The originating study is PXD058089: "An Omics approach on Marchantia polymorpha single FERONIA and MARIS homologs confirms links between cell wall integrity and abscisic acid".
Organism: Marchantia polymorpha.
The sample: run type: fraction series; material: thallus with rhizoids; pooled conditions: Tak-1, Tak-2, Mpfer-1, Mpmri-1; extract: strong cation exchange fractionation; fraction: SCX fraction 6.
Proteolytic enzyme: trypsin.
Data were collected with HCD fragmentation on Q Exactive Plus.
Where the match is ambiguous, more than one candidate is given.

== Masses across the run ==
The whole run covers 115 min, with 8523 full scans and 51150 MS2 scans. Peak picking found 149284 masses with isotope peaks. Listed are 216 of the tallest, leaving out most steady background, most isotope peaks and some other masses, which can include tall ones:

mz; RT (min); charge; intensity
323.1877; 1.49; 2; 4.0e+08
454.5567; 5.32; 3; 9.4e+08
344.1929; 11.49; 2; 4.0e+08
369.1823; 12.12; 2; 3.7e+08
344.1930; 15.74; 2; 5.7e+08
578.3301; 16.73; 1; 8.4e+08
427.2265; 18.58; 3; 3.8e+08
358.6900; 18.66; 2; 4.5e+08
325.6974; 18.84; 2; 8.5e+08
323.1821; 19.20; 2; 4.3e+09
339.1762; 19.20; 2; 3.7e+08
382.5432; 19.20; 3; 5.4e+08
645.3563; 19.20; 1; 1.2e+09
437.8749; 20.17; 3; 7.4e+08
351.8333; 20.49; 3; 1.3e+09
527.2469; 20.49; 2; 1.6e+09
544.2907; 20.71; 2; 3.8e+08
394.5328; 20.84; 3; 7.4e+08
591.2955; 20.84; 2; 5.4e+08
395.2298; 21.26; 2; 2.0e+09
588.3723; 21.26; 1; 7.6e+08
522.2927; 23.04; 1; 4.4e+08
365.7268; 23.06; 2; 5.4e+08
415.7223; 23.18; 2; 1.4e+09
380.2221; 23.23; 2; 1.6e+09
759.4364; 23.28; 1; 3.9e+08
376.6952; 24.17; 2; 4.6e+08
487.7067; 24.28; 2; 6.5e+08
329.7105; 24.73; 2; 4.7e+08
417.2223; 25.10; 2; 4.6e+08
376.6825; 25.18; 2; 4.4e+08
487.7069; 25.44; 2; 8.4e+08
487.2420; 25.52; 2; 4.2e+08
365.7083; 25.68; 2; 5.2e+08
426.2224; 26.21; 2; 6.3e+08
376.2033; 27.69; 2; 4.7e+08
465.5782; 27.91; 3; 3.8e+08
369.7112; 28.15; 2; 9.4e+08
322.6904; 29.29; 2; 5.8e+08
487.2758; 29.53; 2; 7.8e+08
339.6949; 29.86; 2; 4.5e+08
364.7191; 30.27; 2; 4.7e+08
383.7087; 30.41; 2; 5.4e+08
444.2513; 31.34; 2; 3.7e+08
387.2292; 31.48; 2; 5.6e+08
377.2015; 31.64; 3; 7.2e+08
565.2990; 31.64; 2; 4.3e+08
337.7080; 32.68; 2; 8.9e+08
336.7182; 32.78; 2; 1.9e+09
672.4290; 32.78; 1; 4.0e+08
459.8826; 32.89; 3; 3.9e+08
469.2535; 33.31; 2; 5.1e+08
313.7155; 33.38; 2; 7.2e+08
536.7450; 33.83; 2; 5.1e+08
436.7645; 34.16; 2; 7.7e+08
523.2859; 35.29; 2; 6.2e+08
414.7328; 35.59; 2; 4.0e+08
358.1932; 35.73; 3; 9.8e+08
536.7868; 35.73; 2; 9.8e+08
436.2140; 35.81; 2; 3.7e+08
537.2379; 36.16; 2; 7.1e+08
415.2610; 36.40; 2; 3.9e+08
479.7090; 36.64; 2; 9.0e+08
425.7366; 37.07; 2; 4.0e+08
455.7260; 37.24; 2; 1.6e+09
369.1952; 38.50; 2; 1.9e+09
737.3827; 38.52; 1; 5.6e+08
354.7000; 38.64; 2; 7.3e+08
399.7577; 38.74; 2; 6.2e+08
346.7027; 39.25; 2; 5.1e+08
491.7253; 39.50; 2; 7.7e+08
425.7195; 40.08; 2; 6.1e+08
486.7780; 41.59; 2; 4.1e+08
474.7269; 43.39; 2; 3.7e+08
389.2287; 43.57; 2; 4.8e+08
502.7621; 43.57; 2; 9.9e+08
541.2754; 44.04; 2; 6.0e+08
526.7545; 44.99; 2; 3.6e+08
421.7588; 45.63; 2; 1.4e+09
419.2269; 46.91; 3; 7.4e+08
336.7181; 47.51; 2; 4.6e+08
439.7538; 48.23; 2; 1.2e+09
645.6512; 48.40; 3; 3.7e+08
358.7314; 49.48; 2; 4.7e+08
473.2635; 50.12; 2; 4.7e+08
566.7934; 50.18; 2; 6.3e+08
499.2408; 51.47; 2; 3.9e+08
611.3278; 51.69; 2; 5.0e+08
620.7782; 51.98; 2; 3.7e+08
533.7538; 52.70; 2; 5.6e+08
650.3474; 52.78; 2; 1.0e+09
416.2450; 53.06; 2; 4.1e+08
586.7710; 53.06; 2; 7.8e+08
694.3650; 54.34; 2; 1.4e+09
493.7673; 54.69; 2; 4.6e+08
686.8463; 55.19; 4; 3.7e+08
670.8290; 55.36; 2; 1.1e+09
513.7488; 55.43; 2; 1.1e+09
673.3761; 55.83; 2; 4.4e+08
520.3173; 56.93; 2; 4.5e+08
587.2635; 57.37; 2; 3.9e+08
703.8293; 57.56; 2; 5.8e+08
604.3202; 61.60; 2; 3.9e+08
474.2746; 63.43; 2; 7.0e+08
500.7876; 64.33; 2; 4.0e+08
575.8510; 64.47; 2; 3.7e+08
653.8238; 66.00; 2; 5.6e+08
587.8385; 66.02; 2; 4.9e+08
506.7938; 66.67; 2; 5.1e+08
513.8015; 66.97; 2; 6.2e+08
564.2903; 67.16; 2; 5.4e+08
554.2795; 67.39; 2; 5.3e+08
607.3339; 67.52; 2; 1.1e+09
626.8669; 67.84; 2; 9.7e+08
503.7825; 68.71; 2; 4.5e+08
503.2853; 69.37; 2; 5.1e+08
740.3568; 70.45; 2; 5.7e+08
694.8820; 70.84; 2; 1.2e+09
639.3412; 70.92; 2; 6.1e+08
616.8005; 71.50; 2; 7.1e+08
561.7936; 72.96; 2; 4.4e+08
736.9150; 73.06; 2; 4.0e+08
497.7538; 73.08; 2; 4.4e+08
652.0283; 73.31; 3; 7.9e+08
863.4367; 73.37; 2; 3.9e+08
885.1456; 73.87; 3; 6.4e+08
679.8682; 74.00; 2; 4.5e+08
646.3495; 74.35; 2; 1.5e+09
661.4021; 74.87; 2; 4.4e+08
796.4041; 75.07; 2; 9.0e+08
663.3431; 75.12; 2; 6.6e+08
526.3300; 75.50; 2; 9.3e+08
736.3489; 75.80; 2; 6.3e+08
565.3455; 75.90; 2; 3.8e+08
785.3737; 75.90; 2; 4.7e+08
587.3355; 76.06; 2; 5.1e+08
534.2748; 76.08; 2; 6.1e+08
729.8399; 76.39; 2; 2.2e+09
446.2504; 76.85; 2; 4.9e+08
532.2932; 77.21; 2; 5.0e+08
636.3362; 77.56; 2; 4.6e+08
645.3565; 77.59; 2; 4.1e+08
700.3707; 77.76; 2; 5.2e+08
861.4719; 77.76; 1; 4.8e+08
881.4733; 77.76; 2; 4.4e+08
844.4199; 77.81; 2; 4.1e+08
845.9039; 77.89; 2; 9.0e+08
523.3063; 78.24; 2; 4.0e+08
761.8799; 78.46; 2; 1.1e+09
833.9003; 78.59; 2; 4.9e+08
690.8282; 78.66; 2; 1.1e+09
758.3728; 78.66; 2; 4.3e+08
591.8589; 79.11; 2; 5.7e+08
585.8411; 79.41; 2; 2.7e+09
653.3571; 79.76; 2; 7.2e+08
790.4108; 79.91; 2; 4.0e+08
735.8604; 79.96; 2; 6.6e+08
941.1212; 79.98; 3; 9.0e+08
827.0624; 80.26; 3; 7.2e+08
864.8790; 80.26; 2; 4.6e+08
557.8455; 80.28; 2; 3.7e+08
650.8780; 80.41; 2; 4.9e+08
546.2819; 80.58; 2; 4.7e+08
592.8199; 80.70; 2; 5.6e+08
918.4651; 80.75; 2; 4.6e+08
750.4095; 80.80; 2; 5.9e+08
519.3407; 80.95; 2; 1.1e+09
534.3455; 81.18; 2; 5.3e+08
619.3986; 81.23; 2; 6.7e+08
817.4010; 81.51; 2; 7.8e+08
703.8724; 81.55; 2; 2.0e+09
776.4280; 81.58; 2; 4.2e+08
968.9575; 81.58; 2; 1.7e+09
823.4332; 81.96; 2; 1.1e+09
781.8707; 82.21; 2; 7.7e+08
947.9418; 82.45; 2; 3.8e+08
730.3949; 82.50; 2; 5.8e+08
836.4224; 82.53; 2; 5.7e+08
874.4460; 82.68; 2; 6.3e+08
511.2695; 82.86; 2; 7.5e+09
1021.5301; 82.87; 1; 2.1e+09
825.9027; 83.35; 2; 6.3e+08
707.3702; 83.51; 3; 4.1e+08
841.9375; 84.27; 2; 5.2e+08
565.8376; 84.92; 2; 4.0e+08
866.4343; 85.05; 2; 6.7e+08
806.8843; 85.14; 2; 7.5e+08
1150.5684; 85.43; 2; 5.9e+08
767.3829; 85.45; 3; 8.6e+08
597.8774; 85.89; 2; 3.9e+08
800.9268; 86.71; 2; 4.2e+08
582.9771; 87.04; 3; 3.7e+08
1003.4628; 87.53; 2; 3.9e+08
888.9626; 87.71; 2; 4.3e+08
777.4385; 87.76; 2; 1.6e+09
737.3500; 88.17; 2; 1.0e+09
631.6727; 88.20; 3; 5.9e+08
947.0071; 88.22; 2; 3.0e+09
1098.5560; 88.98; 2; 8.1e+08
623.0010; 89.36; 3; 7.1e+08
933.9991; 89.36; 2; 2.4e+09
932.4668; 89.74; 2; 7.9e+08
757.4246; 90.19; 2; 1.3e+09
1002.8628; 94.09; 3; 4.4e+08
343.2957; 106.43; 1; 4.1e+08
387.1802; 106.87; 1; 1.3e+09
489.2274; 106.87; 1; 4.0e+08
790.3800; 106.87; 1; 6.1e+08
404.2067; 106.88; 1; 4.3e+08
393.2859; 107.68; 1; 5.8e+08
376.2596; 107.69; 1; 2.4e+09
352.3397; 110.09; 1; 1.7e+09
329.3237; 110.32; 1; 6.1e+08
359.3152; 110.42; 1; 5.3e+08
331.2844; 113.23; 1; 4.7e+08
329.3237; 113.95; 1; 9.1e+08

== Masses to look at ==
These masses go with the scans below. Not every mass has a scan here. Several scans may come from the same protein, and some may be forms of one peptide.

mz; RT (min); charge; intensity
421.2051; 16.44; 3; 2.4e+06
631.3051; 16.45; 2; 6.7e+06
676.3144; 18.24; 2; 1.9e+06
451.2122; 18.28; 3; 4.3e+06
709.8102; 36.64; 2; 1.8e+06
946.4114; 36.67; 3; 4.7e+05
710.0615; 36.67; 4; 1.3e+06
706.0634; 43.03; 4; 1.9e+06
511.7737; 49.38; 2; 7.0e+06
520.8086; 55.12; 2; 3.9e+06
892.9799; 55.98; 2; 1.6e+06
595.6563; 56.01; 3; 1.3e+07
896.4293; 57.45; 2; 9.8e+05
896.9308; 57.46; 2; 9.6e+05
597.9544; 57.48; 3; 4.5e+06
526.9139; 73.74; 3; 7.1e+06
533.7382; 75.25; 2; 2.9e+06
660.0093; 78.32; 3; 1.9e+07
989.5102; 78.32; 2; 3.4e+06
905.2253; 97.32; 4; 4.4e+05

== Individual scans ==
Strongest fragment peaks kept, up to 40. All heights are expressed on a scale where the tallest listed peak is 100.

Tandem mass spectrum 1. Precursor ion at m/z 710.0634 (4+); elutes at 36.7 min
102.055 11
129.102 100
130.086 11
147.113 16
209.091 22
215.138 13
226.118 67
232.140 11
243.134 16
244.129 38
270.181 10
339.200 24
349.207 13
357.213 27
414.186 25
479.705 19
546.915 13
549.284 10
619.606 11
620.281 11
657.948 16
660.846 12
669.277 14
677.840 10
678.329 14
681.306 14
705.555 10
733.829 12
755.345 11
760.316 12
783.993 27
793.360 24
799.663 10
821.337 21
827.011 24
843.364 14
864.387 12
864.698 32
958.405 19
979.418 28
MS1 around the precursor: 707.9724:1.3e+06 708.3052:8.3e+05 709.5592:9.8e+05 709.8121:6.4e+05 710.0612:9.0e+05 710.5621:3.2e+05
Interpretation: DKLEAASDEQREHEAM(ox)DADEAETTK at M+2 [98%]
Source protein: SAP domain-containing protein (AXG93_4363s1020, A0A176W2N2)
Ion assignments:
y1 147.113
y3 349.207
y5 549.284
y6 678.329
y7 793.360
y8 864.387
y9 979.418
y17+++ 669.277
y20+++ 760.316
y21+++ 783.993
y22+++ 827.011
y23+++ 864.698
b2 244.129
b3 357.213
b13++ 755.345
b14+++ 546.915
b16+++ 619.606
b17+++ 657.948
y1-H2O 129.102
y1-NH3 130.086
b2-H2O 226.118
b3-H2O 339.200
internal LE-CO 215.138
internal LE 243.134
E immonium 102.055

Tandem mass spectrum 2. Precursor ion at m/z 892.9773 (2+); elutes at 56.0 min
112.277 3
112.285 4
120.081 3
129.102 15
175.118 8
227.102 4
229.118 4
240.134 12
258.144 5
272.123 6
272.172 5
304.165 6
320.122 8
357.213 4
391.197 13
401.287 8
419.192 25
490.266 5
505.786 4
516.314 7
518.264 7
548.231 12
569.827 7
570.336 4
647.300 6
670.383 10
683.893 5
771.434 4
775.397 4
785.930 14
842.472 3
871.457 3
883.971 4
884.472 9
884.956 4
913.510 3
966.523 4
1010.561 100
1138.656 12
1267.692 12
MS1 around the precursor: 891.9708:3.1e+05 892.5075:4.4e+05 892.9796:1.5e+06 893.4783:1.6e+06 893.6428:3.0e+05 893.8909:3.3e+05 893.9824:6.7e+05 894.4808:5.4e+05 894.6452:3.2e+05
Interpretation: VDGFVEKPAATPVTTPR [99%]
Source protein: SAP domain-containing protein (AXG93_4363s1020, A0A176W2N2)
Ion assignments:
y1 175.118
y2 272.172
y6 670.383
y7 771.434
y8 842.472
y9 913.510
y10 1010.561
y10++ 505.786
y11 1138.656
y11++ 569.827
y12 1267.692
y13++ 683.893
y15++ 785.930
b3 272.123
b4 419.192
b5 518.264
b6 647.300
b7 775.397
a4 391.197
a5 490.266
parent-H2O++ 883.971
parent-NH3++ 884.472
internal VE 229.118
internal PAA 240.134
internal EK 258.144
internal GFV 304.165
internal DGF 320.122
internal VEK 357.213
F immonium 120.081

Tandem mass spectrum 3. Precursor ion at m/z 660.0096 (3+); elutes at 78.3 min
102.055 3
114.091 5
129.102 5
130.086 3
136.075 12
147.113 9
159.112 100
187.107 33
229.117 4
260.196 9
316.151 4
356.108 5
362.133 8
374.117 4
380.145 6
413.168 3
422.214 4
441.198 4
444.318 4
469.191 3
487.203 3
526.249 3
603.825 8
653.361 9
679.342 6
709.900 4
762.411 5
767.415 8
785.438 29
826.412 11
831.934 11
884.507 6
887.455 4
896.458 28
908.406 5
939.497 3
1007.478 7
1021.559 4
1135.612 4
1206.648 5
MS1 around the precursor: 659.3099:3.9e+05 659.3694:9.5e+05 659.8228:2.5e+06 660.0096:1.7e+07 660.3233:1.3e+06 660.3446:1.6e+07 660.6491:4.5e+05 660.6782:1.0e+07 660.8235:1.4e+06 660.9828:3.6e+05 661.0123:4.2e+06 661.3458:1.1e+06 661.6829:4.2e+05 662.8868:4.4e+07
Interpretation: SVEEDLVANHVPEDAIIK [99%]
Source protein: SAP domain-containing protein (AXG93_4363s1020, A0A176W2N2)
Ion assignments:
y1 147.113
y2 260.196
y4 444.318
y7 785.438
y8 884.507
y9 1021.559
y10 1135.612
y11 1206.648
y11++ 603.825
y12++ 653.361
y13++ 709.900
y14++ 767.415
y15++ 831.934
y16++ 896.458
b2 187.107
b3 316.151
y1-H2O 129.102
y1-NH3 130.086
y16-H2O++ 887.455
a2 159.112
internal VE 229.117
internal EED-H2O 356.108
internal EED 374.117
internal PEDA 413.168
internal VANH 422.214
internal VPED 441.198
internal EEDL 487.203
internal PEDAI 526.249
E immonium 102.055
Probably mixed in: DTYLFGQLSM(ox)K, charge 2, m/z 659.82; its peaks: b3 380.145, y6 679.342, y7 826.412, y8 939.497

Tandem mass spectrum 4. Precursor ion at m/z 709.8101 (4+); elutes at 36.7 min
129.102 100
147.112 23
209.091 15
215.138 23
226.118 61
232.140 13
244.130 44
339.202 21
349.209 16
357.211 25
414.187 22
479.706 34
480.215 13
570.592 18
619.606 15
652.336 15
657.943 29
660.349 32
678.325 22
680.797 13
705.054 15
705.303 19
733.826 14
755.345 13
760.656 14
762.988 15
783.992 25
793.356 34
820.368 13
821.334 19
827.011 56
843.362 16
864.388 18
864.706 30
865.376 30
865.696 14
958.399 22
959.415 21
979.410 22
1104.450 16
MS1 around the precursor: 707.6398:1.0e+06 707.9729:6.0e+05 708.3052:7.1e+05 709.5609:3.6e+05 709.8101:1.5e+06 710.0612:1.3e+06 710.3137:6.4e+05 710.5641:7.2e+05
Interpretation: DKLEAASDEQREHEAM(ox)DADEAETTK at M+1 [98%]
Source protein: SAP domain-containing protein (AXG93_4363s1020, A0A176W2N2)
Ion assignments:
y1 147.112
y3 349.209
y6 678.325
y7 793.356
y8 864.388
y9 979.410
y19++ 1104.450
y21+++ 783.992
y22+++ 827.011
y23+++ 864.706
y24++++ 680.797
b2 244.130
b3 357.211
b9 959.415
b9++ 480.215
b13++ 755.345
b15+++ 570.592
b16+++ 619.606
b17+++ 657.943
b20+++ 762.988
y1-H2O 129.102
b2-H2O 226.118
b3-H2O 339.202
parent-H2O++++ 705.054
parent-NH3++++ 705.303

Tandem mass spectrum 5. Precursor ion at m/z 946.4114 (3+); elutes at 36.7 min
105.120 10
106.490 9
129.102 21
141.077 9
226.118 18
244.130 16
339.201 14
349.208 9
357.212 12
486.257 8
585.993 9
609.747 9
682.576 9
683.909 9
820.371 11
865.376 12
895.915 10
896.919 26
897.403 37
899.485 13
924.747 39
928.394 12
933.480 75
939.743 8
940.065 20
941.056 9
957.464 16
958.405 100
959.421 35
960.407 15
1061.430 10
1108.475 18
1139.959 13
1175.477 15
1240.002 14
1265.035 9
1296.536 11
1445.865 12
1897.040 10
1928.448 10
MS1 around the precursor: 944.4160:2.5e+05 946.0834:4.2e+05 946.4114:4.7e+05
Interpretation: DKLEAASDEQREHEAM(ox)DADEAETTK at M+2 [85%]
Source protein: SAP domain-containing protein (AXG93_4363s1020, A0A176W2N2)
Ion assignments:
y3 349.208
y20++ 1139.959
y21++ 1175.477
y22++ 1240.002
y23++ 1296.536
b2 244.130
b3 357.212
b4 486.257
b9 959.421
y1-H2O 129.102
b2-H2O 226.118
b3-H2O 339.201
parent-H2O+++ 939.743
parent-NH3+++ 940.065

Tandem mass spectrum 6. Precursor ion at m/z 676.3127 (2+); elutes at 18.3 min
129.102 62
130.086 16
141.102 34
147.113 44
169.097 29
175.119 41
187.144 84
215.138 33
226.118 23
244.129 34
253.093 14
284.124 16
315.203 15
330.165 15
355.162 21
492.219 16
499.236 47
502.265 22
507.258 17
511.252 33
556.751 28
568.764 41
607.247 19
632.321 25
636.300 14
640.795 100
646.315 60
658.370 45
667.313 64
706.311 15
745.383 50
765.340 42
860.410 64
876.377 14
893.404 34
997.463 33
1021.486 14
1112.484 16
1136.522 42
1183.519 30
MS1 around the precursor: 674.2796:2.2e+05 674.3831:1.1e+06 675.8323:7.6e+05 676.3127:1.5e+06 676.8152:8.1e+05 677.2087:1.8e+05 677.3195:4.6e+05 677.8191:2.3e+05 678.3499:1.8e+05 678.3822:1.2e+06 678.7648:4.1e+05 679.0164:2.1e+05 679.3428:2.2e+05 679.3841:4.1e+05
Interpretation: APADHDVGSPTER [99%]
Source protein: SAP domain-containing protein (AXG93_4363s1020, A0A176W2N2)
Ion assignments:
y1 175.119
y4 502.265
y6 646.315
y7 745.383
y8 860.410
y9 997.463
y9++ 499.236
y10 1112.484
y10++ 556.751
y11 1183.519
y12++ 640.795
b2 169.097
b4 355.162
b5 492.219
b6 607.247
b7 706.311
a2 141.102
parent-H2O++ 667.313
internal VGS-H2O 226.118
internal VGS 244.129
internal DH 253.093
internal PAD 284.124

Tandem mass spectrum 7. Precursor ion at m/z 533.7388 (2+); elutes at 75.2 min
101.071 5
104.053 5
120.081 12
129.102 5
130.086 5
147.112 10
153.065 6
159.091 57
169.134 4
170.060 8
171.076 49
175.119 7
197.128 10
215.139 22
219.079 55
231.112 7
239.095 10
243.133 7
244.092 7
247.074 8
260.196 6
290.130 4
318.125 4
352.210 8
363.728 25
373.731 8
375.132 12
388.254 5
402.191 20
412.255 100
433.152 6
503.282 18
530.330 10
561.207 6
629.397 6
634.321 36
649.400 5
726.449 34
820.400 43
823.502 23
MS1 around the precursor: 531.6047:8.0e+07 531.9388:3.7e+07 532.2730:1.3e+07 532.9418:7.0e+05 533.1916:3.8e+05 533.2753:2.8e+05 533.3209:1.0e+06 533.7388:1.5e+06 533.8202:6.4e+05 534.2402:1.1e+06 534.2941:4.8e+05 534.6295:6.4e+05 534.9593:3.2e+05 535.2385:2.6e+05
Interpretation: DMWMDQIK [99%]
Source protein: SAP domain-containing protein (AXG93_4363s1020, A0A176W2N2)
Ion assignments:
y1 147.112
y2 260.196
y3 388.254
y4 503.282
y5 634.321
y6 820.400
b2 247.074
b3 433.152
y1-H2O 129.102
y1-NH3 130.086
y6-NH3++ 402.191
a2 219.079
internal DQ 244.092
internal MW-CO 290.130
internal MW 318.125
internal MDQ 375.132
internal WMDQ 561.207
Q immonium 101.071
M immonium 104.053
W immonium 159.091
Probably mixed in: ELPPVLIER, charge 2, m/z 533.32; its peaks: y1 175.119, b2 243.133, y4 530.330, y5 629.397, y6 726.449, y7 823.502

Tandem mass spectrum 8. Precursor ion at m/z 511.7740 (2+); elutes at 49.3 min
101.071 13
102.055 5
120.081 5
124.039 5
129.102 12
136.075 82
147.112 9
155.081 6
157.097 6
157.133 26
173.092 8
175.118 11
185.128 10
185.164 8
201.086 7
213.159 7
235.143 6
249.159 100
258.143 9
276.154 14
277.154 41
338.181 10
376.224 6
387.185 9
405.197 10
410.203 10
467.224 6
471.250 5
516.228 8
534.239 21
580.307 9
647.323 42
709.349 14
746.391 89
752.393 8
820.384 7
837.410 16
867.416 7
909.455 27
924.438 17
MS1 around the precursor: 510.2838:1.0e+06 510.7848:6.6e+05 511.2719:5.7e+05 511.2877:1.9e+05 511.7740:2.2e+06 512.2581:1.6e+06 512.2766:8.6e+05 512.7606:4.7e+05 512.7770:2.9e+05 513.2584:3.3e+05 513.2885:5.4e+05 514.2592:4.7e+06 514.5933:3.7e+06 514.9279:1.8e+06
Interpretation: LYVIEEEK [99%]
Source protein: SAP domain-containing protein (AXG93_4363s1020, A0A176W2N2)
Ion assignments:
y1 147.112
y2 276.154
y3 405.197
y4 534.239
y5 647.323
y6 746.391
y7 909.455
b2 277.154
b3 376.224
y1-H2O 129.102
y2-H2O 258.143
y3-H2O 387.185
y4-H2O 516.228
a2 249.159
internal VI-CO 185.164
internal VI 213.159
E immonium 102.055
Y immonium 136.075

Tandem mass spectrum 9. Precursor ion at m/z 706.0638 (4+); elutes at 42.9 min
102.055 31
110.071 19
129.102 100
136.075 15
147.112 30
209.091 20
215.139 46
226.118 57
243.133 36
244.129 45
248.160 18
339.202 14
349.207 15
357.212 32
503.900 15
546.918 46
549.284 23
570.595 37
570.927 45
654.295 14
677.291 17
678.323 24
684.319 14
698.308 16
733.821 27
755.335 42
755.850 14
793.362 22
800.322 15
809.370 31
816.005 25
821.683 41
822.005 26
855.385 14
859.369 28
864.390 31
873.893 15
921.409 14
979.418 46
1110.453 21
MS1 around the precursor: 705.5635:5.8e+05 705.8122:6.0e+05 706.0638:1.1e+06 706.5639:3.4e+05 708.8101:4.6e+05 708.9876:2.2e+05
Interpretation: DKLEAASDEQREHEAMDADEAETTK at M+2 [99%]
Source protein: SAP domain-containing protein (AXG93_4363s1020, A0A176W2N2)
Ion assignments:
y1 147.112
y2 248.160
y3 349.207
y5 549.284
y6 678.323
y7 793.362
y8 864.390
y9 979.418
y10 1110.453
y22+++ 821.683
y23+++ 859.369
b2 244.129
b3 357.212
b13+++ 503.900
b14+++ 546.918
b15++ 855.385
b15+++ 570.595
y1-H2O 129.102
b2-H2O 226.118
b3-H2O 339.202
internal LE-CO 215.139
internal LE 243.133
E immonium 102.055
H immonium 110.071
b15+++ 13C 570.927

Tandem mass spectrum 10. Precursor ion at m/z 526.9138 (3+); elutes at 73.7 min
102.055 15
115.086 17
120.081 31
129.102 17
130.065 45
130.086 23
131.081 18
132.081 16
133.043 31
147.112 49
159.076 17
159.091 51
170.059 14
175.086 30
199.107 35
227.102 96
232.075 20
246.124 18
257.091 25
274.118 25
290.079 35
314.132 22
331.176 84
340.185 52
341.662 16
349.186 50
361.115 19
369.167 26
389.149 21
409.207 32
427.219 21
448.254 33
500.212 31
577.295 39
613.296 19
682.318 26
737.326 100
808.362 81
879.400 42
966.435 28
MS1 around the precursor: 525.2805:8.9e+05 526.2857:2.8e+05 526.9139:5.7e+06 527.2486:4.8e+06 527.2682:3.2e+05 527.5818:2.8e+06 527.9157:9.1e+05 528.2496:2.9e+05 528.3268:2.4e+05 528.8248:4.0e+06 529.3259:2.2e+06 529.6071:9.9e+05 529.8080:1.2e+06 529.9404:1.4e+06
Interpretation: none found

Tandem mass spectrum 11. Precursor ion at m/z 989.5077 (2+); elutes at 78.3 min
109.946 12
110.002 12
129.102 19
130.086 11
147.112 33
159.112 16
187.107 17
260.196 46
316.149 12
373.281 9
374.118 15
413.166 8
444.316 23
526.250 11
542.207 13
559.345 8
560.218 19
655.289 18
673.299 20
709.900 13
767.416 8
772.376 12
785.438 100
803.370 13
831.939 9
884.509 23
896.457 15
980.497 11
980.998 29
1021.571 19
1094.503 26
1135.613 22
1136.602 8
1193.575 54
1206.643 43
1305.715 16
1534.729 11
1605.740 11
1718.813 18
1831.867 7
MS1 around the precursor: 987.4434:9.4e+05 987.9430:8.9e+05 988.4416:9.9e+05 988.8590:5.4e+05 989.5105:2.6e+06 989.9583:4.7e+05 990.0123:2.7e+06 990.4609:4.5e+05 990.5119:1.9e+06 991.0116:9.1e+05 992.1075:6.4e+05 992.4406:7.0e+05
The same neutral mass as scan 3, in a different charge state and at about the same time. Shared peaks include that scan's y8, y9, y10, y11, y13++, y14++, y15++ and y16++.
Interpretation: SVEEDLVANHVPEDAIIK [99%]
Source protein: SAP domain-containing protein (AXG93_4363s1020, A0A176W2N2)
Ion assignments:
y1 147.112
y2 260.196
y3 373.281
y4 444.316
y5 559.345
y7 785.438
y8 884.509
y9 1021.571
y10 1135.613
y11 1206.643
y12 1305.715
y13++ 709.900
y14++ 767.416
y15++ 831.939
y16++ 896.457
b2 187.107
b3 316.149
b5 560.218
b6 673.299
b7 772.376
b10 1094.503
b11 1193.575
b15 1605.740
b15++ 803.370
b16 1718.813
y1-H2O 129.102
y1-NH3 130.086
b5-H2O 542.207
b6-H2O 655.289
a2 159.112
parent-H2O++ 980.497
parent-NH3++ 980.998
internal EED 374.118
internal PEDA 413.166
internal PEDAI 526.250

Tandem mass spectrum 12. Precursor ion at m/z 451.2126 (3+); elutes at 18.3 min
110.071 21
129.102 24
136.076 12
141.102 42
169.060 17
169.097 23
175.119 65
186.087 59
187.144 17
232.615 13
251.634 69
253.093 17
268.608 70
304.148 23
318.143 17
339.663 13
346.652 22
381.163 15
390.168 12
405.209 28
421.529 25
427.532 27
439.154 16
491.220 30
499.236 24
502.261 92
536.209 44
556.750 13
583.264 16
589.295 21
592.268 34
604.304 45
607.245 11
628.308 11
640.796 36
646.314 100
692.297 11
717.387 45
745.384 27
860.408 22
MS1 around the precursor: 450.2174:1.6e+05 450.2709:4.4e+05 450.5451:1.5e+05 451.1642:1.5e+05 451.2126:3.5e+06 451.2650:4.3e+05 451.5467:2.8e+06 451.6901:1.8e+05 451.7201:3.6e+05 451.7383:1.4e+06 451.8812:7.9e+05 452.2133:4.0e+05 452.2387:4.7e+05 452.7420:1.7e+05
Same neutral mass as scan 6, in a different charge state and at about the same time. Recurring here: that scan's y1, y4, y6, y7, y8, y9++, y10++ and y12++.
Interpretation: APADHDVGSPTER [99%]
Source protein: SAP domain-containing protein (AXG93_4363s1020, A0A176W2N2)
Ion assignments:
y1 175.119
y3 405.209
y4 502.261
y4++ 251.634
y5 589.295
y6 646.314
y7 745.384
y8 860.408
y9++ 499.236
y10++ 556.750
y11++ 592.268
y12++ 640.796
y12+++ 427.532
b2 169.097
b6 607.245
y6-H2O 628.308
y11-H2O++ 583.264
a2 141.102
internal DH 253.093
internal ADHD 439.154
internal PADHD 536.209
H immonium 110.071

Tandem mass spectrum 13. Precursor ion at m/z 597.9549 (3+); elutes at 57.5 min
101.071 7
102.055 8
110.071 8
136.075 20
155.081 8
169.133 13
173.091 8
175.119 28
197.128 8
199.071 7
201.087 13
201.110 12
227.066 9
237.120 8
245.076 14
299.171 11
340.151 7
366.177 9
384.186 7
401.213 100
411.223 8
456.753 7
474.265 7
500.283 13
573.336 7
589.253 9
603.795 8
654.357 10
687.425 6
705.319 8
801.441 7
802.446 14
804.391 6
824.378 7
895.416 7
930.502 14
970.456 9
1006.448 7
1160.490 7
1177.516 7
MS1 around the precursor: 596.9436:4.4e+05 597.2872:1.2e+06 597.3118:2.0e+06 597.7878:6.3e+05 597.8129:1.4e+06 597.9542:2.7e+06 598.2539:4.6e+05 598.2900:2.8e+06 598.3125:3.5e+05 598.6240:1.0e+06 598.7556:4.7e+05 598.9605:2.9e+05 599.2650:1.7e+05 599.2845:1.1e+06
Interpretation: EDLVEHVSDNGPVPER [99%]
Source protein: SAP domain-containing protein (AXG93_4363s1020, A0A176W2N2)
Ion assignments:
y1 175.119
y3 401.213
y3++ 201.110
y4 500.283
y5++ 299.171
y6 654.357
y9 970.456
y11++ 603.795
b2 245.076
y3-NH3 384.186
b2-H2O 227.066
b3-H2O 340.151
b6-H2O 705.319
b7-H2O 804.391
b9-H2O 1006.448
b11-H2O 1177.516
b11-H2O++ 589.253
a1 102.055
internal GP 155.081
internal PV-CO 169.133
internal PV 197.128
internal VEH 366.177
H immonium 110.071

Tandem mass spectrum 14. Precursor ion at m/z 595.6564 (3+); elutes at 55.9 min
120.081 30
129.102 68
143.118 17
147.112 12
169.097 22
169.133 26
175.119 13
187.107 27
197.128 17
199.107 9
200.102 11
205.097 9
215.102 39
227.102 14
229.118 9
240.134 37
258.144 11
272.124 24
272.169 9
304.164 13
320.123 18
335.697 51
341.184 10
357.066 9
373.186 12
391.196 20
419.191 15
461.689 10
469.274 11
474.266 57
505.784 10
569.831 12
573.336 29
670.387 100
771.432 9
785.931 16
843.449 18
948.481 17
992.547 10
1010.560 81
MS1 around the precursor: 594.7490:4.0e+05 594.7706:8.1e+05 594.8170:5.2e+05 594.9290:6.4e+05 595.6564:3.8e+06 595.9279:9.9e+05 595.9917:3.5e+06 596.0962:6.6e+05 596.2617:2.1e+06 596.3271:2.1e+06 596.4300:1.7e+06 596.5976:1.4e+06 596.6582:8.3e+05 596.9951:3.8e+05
The same neutral mass as scan 2, at another charge and at about the same time. Recurring here: that scan's y1, y2, y6, y7, y10, y10++, y11++ and y15++.
Interpretation: VDGFVEKPAATPVTTPR [99%]
Source protein: SAP domain-containing protein (AXG93_4363s1020, A0A176W2N2)
Ion assignments:
y1 175.119
y2 272.169
y4 474.266
y5 573.336
y6 670.387
y6++ 335.697
y7 771.432
y10 1010.560
y10++ 505.784
y11++ 569.831
y15++ 785.931
y16++ 843.449
b2 215.102
b3 272.124
b4 419.191
y10-H2O 992.547
a2 187.107
a4 391.196
internal PA 169.097
internal PV-CO 169.133
internal PV 197.128
internal TP 199.107
internal GF 205.097
internal VE 229.118
internal PAA 240.134
internal EK 258.144
internal GFV 304.164
internal DGF 320.123
internal PAAT 341.184
F immonium 120.081

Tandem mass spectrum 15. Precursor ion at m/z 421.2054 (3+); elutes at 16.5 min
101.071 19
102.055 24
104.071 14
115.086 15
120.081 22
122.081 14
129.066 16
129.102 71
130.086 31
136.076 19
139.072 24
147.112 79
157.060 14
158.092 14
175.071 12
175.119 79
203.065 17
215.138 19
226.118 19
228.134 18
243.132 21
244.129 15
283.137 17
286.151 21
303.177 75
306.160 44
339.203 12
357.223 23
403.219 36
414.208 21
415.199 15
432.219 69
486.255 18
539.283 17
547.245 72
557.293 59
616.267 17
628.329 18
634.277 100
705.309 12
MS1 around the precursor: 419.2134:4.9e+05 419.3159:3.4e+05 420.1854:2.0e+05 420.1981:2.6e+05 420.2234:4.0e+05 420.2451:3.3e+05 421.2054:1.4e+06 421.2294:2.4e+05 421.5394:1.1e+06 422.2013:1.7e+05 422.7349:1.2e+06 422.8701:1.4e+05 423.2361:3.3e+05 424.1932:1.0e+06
Interpretation: DKLEAASDEQR [99%]
Source protein: SAP domain-containing protein (AXG93_4363s1020, A0A176W2N2)
Ion assignments:
y1 175.119
y2 303.177
y3 432.219
y4 547.245
y5 634.277
y6 705.309
b2 244.129
b4 486.255
b5 557.293
b6 628.329
y1-NH3 158.092
y2-NH3 286.151
y3-H2O 414.208
y5-H2O 616.267
b2-H2O 226.118
b3-H2O 339.203
b5-H2O 539.283
parent-H2O+++ 415.199
internal SD-CO 175.071
internal SD 203.065
internal LE-CO 215.138
internal LE 243.132
Q immonium 101.071
E immonium 102.055

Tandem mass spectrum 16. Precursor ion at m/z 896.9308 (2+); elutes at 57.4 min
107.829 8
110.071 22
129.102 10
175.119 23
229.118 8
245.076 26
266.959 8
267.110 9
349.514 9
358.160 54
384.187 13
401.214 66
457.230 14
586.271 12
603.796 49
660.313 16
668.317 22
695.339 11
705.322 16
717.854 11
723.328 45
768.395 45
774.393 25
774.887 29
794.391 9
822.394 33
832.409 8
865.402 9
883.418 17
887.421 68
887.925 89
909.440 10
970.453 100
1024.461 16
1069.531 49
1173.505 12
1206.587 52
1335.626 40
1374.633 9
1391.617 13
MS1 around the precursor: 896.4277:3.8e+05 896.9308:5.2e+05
Interpretation: EDLVEHVSDNGPVPER at M+1 [99%]
Source protein: SAP domain-containing protein (AXG93_4363s1020, A0A176W2N2)
Ion assignments:
y1 175.119
y3 401.214
y7 768.395
y8 883.418
y9 970.453
y10 1069.531
y11 1206.587
y11++ 603.796
y12 1335.626
y12++ 668.317
y13++ 717.854
y14++ 774.393
b2 245.076
b3 358.160
b4 457.230
b5 586.271
b6 723.328
b7 822.394
b8 909.440
b9 1024.461
y3-NH3 384.187
y8-H2O 865.402
b6-H2O 705.322
b13-NH3 1374.633
a6 695.339
parent-H2O++ 887.421
parent-NH3++ 887.925
internal DL 229.118
internal EH 267.110
H immonium 110.071

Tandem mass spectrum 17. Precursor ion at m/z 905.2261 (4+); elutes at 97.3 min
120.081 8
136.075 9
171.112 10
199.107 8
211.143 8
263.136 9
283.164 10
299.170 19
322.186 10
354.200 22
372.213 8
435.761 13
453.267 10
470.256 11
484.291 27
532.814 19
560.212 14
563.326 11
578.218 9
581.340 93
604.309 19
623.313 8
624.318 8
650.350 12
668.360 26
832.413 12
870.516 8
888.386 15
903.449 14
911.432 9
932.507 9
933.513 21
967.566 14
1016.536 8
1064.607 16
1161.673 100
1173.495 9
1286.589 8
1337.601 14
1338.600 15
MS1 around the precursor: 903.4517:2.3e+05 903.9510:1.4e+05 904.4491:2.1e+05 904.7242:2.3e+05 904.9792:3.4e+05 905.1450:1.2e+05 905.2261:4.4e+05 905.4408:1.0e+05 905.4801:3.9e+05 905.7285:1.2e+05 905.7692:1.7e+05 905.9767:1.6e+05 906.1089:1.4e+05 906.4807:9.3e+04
Interpretation: GSGSSAMPAAAPMGLMALSVPTPTSALPPPPPLPPPPR at M+2 [60%]
Source protein: SAP domain-containing protein (AXG93_4363s1020, A0A176W2N2), if the peptide is right
Ion assignments:
y5 563.326
y8 870.516
y8++ 435.761
y9 967.566
y9++ 484.291
y10++ 532.814
y11 1161.673
y11++ 581.340
b7 578.218
b11 888.386
b14 1173.495
b15 1286.589
b7-H2O 560.212
internal GL 171.112
internal PT 199.107
internal LP 211.143
internal PTSAL 470.256

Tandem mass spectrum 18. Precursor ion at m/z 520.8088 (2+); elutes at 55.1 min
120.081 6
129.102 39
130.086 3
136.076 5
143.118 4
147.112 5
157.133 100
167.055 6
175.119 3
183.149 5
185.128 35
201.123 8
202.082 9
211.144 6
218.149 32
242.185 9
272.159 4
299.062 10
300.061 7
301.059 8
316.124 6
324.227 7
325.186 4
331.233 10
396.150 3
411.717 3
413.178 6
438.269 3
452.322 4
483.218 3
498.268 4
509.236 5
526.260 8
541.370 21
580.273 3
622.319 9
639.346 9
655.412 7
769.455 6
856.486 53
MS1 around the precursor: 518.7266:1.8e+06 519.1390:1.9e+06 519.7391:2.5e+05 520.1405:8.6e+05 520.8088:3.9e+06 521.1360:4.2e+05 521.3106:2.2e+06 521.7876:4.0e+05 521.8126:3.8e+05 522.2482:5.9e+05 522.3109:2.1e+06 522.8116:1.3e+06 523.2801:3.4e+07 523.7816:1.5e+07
Interpretation: ALSNNPILKA [99%]
Source protein: SAP domain-containing protein (AXG93_4363s1020, A0A176W2N2)
Ion assignments:
y2 218.149
y3 331.233
y5 541.370
y6 655.412
y7 769.455
y8 856.486
b2 185.128
b3 272.159
y2-NH3 201.123
b5-NH3 483.218
b6-NH3 580.273
a2 157.133
internal PI-CO 183.149
internal SN 202.082
internal PI 211.144
internal LK 242.185
internal SNN 316.124
internal PIL 324.227
internal NPI 325.186
internal SNNP 413.178
internal NPIL 438.269
internal PILK 452.322

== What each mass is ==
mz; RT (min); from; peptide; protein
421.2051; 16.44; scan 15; DKLEAASDEQR; SAP domain-containing protein (A0A176W2N2)
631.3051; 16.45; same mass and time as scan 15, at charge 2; DKLEAASDEQR; SAP domain-containing protein (A0A176W2N2)
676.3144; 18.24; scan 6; APADHDVGSPTER; SAP domain-containing protein (A0A176W2N2)
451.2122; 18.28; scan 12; APADHDVGSPTER; SAP domain-containing protein (A0A176W2N2)
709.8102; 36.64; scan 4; DKLEAASDEQREHEAM(ox)DADEAETTK at M+1; SAP domain-containing protein (A0A176W2N2)
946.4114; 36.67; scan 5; DKLEAASDEQREHEAM(ox)DADEAETTK at M+2; SAP domain-containing protein (A0A176W2N2)
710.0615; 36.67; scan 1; DKLEAASDEQREHEAM(ox)DADEAETTK at M+2; SAP domain-containing protein (A0A176W2N2)
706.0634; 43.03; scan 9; DKLEAASDEQREHEAMDADEAETTK at M+2; SAP domain-containing protein (A0A176W2N2)
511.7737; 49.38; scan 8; LYVIEEEK; SAP domain-containing protein (A0A176W2N2)
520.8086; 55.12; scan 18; ALSNNPILKA; SAP domain-containing protein (A0A176W2N2)
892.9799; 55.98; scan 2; VDGFVEKPAATPVTTPR; SAP domain-containing protein (A0A176W2N2)
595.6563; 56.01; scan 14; VDGFVEKPAATPVTTPR; SAP domain-containing protein (A0A176W2N2)
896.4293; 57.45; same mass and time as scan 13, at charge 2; EDLVEHVSDNGPVPER; SAP domain-containing protein (A0A176W2N2)
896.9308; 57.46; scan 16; EDLVEHVSDNGPVPER at M+1; SAP domain-containing protein (A0A176W2N2)
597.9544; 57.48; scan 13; EDLVEHVSDNGPVPER; SAP domain-containing protein (A0A176W2N2)
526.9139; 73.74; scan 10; unknown; -
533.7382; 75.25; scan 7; DMWMDQIK; SAP domain-containing protein (A0A176W2N2)
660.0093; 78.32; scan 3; SVEEDLVANHVPEDAIIK; SAP domain-containing protein (A0A176W2N2)
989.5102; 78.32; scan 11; SVEEDLVANHVPEDAIIK; SAP domain-containing protein (A0A176W2N2)
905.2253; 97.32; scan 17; GSGSSAMPAAAPMGLMALSVPTPTSALPPPPPLPPPPR at M+2 (uncertain); SAP domain-containing protein (A0A176W2N2), if the peptide is right

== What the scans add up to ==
- Scans 1, 2, 3, 4, 5, 6, 7, 8, 9, 11, 12, 13, 14, 15, 16 and 18: 9 peptides of SAP domain-containing protein (AXG93_4363s1020, A0A176W2N2). These scans cover residues 96-103, 145-162, 208-223, 372-384, 397-421, 581-588, 635-651 and 739-748 of its 748 residues. Scan 17 may belong here too.